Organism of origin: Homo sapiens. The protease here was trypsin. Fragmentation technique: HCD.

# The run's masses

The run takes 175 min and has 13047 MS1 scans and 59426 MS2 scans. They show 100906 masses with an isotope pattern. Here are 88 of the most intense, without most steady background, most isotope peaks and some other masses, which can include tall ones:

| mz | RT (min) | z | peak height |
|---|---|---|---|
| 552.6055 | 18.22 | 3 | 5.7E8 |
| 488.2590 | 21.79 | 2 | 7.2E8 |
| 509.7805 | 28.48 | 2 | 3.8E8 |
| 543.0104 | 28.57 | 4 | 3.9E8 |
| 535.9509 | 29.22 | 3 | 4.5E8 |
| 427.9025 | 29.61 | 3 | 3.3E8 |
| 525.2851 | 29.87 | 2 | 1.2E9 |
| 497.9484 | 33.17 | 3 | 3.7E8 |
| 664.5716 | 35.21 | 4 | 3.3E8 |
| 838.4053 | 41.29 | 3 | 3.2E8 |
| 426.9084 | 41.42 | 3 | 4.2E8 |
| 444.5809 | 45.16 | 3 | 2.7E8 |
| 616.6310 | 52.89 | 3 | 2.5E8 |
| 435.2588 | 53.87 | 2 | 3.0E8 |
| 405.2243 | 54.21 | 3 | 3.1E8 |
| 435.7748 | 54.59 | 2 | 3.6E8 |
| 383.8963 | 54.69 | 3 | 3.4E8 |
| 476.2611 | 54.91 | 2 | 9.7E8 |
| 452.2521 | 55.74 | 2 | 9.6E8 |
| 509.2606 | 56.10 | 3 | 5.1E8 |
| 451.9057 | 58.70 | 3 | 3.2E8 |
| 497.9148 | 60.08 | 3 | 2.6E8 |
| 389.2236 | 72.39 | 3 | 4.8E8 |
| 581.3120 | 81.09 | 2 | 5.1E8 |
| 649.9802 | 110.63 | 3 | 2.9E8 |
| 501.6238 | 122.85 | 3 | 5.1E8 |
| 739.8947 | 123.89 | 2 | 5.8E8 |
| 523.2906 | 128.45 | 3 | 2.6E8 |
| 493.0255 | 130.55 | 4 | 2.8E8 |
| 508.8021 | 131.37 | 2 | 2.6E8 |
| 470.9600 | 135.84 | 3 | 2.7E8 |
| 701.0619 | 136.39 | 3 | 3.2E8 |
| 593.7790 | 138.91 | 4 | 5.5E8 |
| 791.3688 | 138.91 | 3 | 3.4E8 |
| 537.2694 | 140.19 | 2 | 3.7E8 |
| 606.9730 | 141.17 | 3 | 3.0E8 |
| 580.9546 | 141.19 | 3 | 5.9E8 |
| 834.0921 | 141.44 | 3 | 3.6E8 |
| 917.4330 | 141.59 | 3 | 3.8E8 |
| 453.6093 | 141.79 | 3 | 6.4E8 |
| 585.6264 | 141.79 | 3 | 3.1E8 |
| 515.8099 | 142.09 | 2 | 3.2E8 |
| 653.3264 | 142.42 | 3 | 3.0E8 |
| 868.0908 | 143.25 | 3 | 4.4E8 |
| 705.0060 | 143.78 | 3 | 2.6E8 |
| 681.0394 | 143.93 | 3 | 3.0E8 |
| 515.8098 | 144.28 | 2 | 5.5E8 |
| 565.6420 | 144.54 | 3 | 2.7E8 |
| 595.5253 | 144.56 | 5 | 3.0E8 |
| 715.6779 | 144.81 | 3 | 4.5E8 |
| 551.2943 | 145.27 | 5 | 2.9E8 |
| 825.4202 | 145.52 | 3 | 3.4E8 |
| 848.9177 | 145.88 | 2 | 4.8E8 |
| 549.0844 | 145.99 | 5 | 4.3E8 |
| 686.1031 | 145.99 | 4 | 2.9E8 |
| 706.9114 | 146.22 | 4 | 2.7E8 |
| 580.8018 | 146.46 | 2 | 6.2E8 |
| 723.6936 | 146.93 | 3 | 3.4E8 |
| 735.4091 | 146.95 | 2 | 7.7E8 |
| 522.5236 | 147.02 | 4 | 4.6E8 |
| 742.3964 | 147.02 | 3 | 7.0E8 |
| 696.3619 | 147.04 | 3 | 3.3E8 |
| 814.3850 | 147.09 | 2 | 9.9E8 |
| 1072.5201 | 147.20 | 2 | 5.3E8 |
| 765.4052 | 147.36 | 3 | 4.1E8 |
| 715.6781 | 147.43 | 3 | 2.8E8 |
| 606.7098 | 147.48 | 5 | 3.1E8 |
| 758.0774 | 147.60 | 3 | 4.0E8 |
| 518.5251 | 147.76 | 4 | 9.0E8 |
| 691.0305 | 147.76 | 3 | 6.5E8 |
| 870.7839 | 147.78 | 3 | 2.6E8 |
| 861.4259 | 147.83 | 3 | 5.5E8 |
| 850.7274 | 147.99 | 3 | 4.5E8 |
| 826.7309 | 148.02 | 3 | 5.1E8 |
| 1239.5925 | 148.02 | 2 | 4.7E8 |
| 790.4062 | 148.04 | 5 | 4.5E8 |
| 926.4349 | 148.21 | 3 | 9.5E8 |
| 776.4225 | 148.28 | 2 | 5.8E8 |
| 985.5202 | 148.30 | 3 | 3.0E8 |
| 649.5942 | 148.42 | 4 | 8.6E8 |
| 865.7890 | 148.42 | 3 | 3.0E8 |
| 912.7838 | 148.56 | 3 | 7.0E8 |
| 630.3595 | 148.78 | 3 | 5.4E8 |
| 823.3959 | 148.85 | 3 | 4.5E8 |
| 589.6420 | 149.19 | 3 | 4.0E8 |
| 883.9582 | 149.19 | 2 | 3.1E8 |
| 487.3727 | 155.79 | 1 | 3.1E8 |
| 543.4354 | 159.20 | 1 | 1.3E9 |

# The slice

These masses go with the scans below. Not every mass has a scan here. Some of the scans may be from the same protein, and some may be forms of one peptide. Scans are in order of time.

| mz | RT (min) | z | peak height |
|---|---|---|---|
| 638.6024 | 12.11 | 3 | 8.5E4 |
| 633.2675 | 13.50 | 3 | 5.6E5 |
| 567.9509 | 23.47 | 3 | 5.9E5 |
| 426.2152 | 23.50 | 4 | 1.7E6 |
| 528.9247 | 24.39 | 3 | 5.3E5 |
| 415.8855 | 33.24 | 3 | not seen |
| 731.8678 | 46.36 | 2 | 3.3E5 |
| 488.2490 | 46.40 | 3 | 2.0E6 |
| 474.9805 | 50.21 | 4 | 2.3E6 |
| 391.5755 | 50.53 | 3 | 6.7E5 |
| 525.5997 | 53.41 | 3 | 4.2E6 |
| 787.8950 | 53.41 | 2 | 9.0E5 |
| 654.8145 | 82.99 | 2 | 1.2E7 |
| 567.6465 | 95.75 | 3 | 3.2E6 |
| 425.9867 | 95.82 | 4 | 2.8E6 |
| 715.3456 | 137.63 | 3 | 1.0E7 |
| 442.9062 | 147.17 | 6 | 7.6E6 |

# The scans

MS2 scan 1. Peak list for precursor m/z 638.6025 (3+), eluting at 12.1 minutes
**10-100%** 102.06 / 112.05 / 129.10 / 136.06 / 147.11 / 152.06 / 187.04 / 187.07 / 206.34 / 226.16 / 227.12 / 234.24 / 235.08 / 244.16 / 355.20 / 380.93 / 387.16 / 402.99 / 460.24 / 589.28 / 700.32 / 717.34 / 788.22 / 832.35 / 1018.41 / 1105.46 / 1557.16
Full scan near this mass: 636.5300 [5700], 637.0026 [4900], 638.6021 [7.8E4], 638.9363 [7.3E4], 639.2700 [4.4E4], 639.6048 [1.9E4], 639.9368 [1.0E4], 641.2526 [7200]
Suggested sequence: M(ox)SEKETSSGEDQESEPK
Probability correct: 99%
From: Rab effector MyRIP (MYRIP, Q8NFW9)
Interpreted peaks:
102.06 → immonium E
129.10 → y1-H2O
147.11 → y1
187.07 → internal GE
226.16 → y2-H2O
235.08 → b2
244.16 → y2
355.20 → y3-H2O
460.24 → y4
589.28 → y5
700.32 → y6-NH3
717.34 → y6
832.35 → y7
1018.41 → y9
1105.46 → y10

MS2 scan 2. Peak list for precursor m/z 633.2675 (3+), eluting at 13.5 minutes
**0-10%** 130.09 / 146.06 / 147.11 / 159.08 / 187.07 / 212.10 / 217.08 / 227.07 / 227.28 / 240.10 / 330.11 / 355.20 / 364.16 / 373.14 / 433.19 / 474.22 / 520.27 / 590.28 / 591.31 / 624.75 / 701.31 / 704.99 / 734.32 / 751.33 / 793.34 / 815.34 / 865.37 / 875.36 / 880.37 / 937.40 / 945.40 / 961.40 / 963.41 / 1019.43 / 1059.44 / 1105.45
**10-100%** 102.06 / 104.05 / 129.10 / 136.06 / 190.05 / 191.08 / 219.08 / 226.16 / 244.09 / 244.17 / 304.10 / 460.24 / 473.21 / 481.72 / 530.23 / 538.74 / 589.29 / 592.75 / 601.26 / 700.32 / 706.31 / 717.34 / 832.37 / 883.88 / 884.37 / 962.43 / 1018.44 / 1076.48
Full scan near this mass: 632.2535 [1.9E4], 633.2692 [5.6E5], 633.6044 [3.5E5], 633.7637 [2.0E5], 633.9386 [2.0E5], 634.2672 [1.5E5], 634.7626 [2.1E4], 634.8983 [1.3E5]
Against scan 1, this peptide measures about 16.00 Da lighter. Shared peaks include scan 1's y1, y2, y4, y5, y6, y7, y9 and y10.
Suggested sequence: MSEKETSSGEDQESEPK
Probability correct: 99%
From: Rab effector MyRIP (MYRIP, Q8NFW9)
Interpreted peaks:
102.06 → immonium E
104.05 → immonium M
129.10 → y1-H2O
130.09 → y1-NH3
147.11 → y1
191.08 → a2
219.08 → b2
226.16 → y2-H2O
244.17 → y2
330.11 → b3-H2O
355.20 → y3-H2O
373.14 → internal EDQ
460.24 → y4
474.22 → internal SEKE
589.29 → y5
700.32 → y6-NH3
706.31 → b6
717.34 → y6
793.34 → b7
815.34 → y7-NH3
832.37 → y7
875.36 → y16-NH3++
880.37 → b8
883.88 → y16++
937.40 → b9
961.40 → y8
1018.44 → y9
1105.45 → y10

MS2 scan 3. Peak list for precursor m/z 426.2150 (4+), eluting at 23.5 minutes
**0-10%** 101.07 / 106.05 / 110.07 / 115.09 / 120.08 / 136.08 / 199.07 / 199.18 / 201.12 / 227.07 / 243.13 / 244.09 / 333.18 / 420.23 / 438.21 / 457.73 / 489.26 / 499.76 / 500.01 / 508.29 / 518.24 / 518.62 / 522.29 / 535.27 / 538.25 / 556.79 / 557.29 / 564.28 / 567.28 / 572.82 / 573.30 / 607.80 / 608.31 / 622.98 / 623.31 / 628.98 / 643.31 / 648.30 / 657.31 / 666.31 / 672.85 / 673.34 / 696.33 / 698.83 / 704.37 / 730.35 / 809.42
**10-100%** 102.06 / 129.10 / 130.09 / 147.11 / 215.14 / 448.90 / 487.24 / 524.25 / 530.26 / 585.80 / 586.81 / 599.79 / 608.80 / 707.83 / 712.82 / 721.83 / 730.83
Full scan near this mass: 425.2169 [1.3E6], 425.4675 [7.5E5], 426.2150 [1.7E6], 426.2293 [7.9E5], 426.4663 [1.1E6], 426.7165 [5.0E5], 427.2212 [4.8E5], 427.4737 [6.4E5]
Suggested sequence: IEDIRAEQEREGEK
Probability correct: 99%
From: Interferon-induced GTP-binding protein Mx1 (MX1, P20591)
Interpreted peaks:
101.07 → immonium Q
102.06 → immonium E
129.10 → y1-H2O
130.09 → y1-NH3
147.11 → y1
215.14 → a2
243.13 → b2
333.18 → y3
438.21 → y7++
448.90 → y11+++
487.24 → y12+++
530.26 → y13+++
538.25 → y9++
607.80 → y10-NH3++
672.85 → y11++
809.42 → b7-H2O

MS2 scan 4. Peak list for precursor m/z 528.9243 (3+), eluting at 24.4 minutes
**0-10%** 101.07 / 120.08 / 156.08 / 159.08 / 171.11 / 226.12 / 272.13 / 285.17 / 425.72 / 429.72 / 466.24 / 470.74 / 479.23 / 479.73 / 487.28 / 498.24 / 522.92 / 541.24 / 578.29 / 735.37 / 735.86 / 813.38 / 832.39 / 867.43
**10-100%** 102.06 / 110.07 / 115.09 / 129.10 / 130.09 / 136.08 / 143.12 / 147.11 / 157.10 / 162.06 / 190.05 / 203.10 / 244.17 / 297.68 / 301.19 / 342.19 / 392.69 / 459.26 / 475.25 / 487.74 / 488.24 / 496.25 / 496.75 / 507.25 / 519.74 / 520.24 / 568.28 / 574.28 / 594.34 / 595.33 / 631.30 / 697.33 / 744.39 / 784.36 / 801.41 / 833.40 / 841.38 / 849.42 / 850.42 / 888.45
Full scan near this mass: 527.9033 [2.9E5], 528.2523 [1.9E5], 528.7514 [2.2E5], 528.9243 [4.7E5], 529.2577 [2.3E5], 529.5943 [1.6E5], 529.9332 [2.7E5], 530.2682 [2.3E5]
Suggested sequence: RQGPEESGLGDGTGPK
Probability correct: 99%
From: Unconventional myosin-XVIIIa (MYO18A, Q92614)
Interpreted peaks:
101.07 → immonium Q
102.06 → immonium E
129.10 → y1-H2O
130.09 → y1-NH3
147.11 → y1
244.17 → y2
285.17 → b2
301.19 → y3
342.19 → b3
392.69 → y9-NH3++
459.26 → y5
522.92 → p-H2O+++
568.28 → b5
574.28 → y6
631.30 → y7
697.33 → b6
744.39 → y8
784.36 → b7
801.41 → y9
813.38 → a8
841.38 → b8
888.45 → y10

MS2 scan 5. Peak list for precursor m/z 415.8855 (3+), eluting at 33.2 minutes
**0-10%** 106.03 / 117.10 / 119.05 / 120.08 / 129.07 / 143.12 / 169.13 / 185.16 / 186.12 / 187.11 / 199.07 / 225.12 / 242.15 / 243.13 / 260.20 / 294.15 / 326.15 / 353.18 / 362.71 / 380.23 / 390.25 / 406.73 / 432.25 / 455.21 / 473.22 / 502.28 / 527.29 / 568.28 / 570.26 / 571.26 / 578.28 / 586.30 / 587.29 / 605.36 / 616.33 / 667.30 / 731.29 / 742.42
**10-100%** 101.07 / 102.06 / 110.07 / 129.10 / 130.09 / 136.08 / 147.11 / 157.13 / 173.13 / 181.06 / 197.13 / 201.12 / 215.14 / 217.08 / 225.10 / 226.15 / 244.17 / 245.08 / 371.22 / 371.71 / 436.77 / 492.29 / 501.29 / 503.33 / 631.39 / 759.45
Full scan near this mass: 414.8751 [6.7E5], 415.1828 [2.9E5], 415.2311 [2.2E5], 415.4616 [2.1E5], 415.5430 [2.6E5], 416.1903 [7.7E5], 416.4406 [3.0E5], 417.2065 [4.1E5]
Suggested sequence: DEEIQQLRSK
Probability correct: 99%
From: Unconventional myosin-XVIIIa (MYO18A, Q92614)
Interpreted peaks:
101.07 → immonium Q
102.06 → immonium E
129.10 → y1-H2O
130.09 → y1-NH3
147.11 → y1
217.08 → a2
245.08 → b2
371.22 → y6-H2O++
371.71 → y6-NH3++
380.23 → y6++
390.25 → y3
436.77 → y7++
492.29 → y8-H2O++
501.29 → y8++
503.33 → y4
631.39 → y5
742.42 → y6-NH3
759.45 → y6

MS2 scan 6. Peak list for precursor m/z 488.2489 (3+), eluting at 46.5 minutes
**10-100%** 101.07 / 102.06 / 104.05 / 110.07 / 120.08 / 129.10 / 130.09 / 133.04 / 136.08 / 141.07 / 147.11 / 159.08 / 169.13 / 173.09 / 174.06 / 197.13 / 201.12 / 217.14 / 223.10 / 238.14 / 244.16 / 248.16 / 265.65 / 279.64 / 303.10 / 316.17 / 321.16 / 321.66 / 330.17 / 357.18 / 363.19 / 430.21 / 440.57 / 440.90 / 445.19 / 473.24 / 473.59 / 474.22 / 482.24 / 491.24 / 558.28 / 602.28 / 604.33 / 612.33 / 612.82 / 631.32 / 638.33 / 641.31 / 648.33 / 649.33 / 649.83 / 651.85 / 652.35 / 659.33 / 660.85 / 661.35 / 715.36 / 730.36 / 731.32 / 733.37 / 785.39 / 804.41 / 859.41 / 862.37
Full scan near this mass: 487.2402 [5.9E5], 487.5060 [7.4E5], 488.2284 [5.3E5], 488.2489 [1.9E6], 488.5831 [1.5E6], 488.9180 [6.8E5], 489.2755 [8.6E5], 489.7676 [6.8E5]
Suggested sequence: C(cam)QRLTAELQDTK
Probability correct: 99%
From: Unconventional myosin-XVIIIa (MYO18A, Q92614)
Interpreted peaks:
101.07 → immonium Q
102.06 → immonium E
129.10 → y1-H2O
130.09 → y1-NH3
133.04 → a1
147.11 → y1
173.09 → y3-H2O++
223.10 → b3++
248.16 → y2
279.64 → b4++
321.16 → b5-H2O++
321.66 → b5-NH3++
330.17 → b5++
357.18 → internal LQD
363.19 → y3
430.21 → b7++
445.19 → b3
474.22 → y4-NH3
482.24 → p-H2O+++
491.24 → y4
558.28 → b4
604.33 → y5
641.31 → b5-H2O
651.85 → y11++
652.35 → y11++ iso1
659.33 → b5
715.36 → y6-H2O
730.36 → b6
733.37 → y6
804.41 → y7
859.41 → b7

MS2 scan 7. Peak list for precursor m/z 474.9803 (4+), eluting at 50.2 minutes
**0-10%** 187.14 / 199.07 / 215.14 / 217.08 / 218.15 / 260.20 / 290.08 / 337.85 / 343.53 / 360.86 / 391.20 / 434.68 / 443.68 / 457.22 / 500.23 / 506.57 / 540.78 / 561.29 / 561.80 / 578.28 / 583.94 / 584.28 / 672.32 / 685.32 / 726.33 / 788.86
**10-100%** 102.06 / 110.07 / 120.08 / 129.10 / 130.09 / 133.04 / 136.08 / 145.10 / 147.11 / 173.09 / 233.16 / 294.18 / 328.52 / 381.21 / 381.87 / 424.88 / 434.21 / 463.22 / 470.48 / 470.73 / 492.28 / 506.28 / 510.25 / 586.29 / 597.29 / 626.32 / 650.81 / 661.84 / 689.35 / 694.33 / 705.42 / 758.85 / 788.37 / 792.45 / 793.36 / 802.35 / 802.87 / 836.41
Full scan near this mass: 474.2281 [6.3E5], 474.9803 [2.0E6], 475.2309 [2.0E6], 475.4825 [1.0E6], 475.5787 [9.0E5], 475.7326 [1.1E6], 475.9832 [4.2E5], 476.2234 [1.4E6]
Suggested sequence: FDRVSRLHC(cam)ESESFK
Probability correct: 99%
From: DNA-directed RNA polymerases I, II, and III subunit RPABC3 (POLR2H, P52434)
Interpreted peaks:
102.06 → immonium E
110.07 → immonium H
120.08 → immonium F
129.10 → y1-H2O
130.09 → y1-NH3
133.04 → immonium C(cam)
147.11 → y1
199.07 → internal ES-H2O
217.08 → internal ES
290.08 → internal C(cam)E
294.18 → y2
337.85 → b8+++
381.21 → y3
391.20 → b9+++
434.21 → b10+++
434.68 → y7-H2O++
443.68 → y7++
463.22 → b11+++
470.48 → p-H2O++++
470.73 → p-NH3++++
506.28 → b8++
510.25 → y4
583.94 → y14+++
584.28 → y14+++ iso1
586.29 → b9++
597.29 → y5
650.81 → b10++
685.32 → b11-H2O++
694.33 → b11++
726.33 → y6
758.85 → b12++
793.36 → b13-H2O++

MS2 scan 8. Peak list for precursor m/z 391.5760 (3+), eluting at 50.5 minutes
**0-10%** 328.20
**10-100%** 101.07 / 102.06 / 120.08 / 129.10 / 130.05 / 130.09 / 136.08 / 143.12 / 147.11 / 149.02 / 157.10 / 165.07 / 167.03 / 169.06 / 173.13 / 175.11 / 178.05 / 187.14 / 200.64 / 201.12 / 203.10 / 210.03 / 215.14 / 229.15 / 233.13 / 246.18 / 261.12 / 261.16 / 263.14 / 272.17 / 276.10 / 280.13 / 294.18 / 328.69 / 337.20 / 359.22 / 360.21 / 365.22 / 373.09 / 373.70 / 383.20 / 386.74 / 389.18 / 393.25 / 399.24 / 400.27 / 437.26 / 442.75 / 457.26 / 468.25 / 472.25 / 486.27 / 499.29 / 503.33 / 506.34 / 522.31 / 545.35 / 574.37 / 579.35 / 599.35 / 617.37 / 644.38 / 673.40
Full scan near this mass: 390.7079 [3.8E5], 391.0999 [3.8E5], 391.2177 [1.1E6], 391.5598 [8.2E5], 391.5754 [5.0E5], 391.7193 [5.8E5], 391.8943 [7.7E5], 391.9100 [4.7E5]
Suggested sequence: RLESLASRLK
Probability correct: 99%
From: Unconventional myosin-XVIIIa (MYO18A, Q92614)
Interpreted peaks:
102.06 → immonium E
129.10 → y1-H2O
130.09 → y1-NH3
147.11 → y1
399.24 → b3
457.26 → b8++
468.25 → b4-H2O
486.27 → b4
503.33 → y4
574.37 → y5
599.35 → b5

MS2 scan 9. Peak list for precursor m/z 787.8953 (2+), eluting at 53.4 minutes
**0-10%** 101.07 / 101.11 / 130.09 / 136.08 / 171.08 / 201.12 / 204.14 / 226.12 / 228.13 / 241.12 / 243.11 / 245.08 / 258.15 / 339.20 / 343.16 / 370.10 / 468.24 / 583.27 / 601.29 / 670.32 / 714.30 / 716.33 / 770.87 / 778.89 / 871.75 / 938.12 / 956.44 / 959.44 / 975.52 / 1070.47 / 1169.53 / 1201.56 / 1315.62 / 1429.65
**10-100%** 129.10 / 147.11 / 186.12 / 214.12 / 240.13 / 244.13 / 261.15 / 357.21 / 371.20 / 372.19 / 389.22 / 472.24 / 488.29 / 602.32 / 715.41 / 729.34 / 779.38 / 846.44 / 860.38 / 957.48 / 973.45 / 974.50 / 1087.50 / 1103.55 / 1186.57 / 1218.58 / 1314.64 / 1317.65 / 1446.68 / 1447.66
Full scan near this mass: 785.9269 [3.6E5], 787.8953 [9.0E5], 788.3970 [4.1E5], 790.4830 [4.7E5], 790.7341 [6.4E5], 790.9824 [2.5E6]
Suggested sequence: KEVDEQMLNVQNK
Probability correct: 99%
From: Tubulin beta-4B chain (TUBB4B, P68371) (or a close relative)
Interpreted peaks:
101.07 → immonium Q
101.11 → a1
129.10 → y1-H2O
130.09 → y1-NH3
147.11 → y1
186.12 → internal NV-CO
214.12 → internal NV
228.13 → internal LN
240.13 → b2-H2O
241.12 → b2-NH3
243.11 → internal QN
244.13 → y2-NH3
245.08 → internal DE
258.15 → b2
261.15 → y2
339.20 → b3-H2O
357.21 → b3
371.20 → y3-H2O
372.19 → y3-NH3
389.22 → y3
472.24 → b4
488.29 → y4
583.27 → b5-H2O
601.29 → b5
602.32 → y5
715.41 → y6
729.34 → b6
778.89 → p-H2O++
779.38 → p-NH3++
846.44 → y7
860.38 → b7
956.44 → b8-NH3
957.48 → y8-NH3
973.45 → b8
974.50 → y8
1070.47 → b9-NH3
1087.50 → b9
1103.55 → y9
1169.53 → b10-NH3
1186.57 → b10
1201.56 → y10-NH3
1218.58 → y10
1314.64 → b11
1317.65 → y11
1429.65 → y12-NH3
1446.68 → y12

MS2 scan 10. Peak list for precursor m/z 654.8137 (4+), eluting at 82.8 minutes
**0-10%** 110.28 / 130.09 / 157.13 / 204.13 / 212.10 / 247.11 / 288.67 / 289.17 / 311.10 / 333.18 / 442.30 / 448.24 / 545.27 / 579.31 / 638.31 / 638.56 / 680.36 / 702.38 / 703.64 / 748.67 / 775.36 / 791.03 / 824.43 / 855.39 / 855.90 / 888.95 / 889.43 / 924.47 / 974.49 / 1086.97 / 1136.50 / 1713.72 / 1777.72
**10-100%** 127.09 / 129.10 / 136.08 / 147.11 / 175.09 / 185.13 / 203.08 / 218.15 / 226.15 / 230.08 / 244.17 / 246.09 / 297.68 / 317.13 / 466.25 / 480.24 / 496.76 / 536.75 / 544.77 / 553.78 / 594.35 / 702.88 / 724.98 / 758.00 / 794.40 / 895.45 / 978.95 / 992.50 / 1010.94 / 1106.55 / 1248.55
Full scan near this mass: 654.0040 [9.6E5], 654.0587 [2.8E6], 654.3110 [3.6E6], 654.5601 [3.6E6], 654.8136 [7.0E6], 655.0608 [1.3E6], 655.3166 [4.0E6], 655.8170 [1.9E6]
Suggested sequence: unknown

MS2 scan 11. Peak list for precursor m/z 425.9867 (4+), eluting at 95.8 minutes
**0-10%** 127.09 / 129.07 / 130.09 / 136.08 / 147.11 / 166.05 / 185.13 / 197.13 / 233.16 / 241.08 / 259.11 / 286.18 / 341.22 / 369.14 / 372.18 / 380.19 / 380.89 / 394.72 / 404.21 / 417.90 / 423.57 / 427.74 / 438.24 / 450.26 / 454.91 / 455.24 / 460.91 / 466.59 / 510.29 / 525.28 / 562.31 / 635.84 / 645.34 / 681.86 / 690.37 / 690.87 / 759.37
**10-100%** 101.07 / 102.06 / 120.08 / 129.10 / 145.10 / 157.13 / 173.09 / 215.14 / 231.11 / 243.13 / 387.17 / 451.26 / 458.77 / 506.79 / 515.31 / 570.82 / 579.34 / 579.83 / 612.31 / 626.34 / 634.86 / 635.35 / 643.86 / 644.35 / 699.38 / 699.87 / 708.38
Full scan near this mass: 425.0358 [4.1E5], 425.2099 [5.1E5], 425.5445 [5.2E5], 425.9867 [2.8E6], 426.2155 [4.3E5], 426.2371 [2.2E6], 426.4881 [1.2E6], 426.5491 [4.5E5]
Suggested sequence: TALEEQLSRLQREK
Probability correct: 99%
From: Unconventional myosin-XVIIIa (MYO18A, Q92614)
Interpreted peaks:
101.07 → immonium Q
102.06 → immonium E
129.10 → y1-H2O
130.09 → y1-NH3
145.10 → a2
147.11 → y1
157.13 → internal AL-CO
173.09 → b2
185.13 → internal AL
215.14 → internal LE-CO
243.13 → internal LE
286.18 → b3
372.18 → internal LEE
450.26 → y7-NH3++
458.77 → y7++
510.29 → y12+++
515.31 → y8++
562.31 → b10-H2O++
570.82 → y9-NH3++
579.34 → y9++
626.34 → b11-H2O++
634.86 → y10-H2O++
643.86 → y10++
699.38 → y11-H2O++
699.87 → y11-NH3++
708.38 → y11++

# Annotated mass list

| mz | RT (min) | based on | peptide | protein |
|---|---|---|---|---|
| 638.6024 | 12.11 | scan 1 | M(ox)SEKETSSGEDQESEPK | MYRIP |
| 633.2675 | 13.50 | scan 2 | MSEKETSSGEDQESEPK | MYRIP |
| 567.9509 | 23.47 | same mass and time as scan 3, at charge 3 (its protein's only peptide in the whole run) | IEDIRAEQEREGEK | MX1 (rests on one peptide) |
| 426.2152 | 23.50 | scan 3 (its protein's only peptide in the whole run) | IEDIRAEQEREGEK | MX1 (rests on one peptide) |
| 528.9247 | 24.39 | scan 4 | RQGPEESGLGDGTGPK | MYO18A |
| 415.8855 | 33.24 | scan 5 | DEEIQQLRSK | MYO18A |
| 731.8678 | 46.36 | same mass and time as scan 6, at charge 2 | C(cam)QRLTAELQDTK | MYO18A |
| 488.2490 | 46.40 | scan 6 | C(cam)QRLTAELQDTK | MYO18A |
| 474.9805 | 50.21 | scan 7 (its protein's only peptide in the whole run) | FDRVSRLHC(cam)ESESFK | POLR2H (rests on one peptide) |
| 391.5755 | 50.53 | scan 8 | RLESLASRLK | MYO18A |
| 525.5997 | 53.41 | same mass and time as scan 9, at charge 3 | KEVDEQMLNVQNK | TUBB4B (or a close relative) |
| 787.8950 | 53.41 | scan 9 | KEVDEQMLNVQNK | TUBB4B (or a close relative) |
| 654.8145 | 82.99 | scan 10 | no label | - |
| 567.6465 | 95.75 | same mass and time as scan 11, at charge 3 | TALEEQLSRLQREK | MYO18A |
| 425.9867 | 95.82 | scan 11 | TALEEQLSRLQREK | MYO18A |
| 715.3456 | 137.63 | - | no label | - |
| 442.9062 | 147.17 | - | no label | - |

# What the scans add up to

- Scans 4, 5, 6, 8 and 11: 5 peptides of Unconventional myosin-XVIIIa (MYO18A, Q92614). These scans cover residues 730-745, 1260-1269, 1432-1443, 1728-1741 and 1840-1849 of its 2054 residues.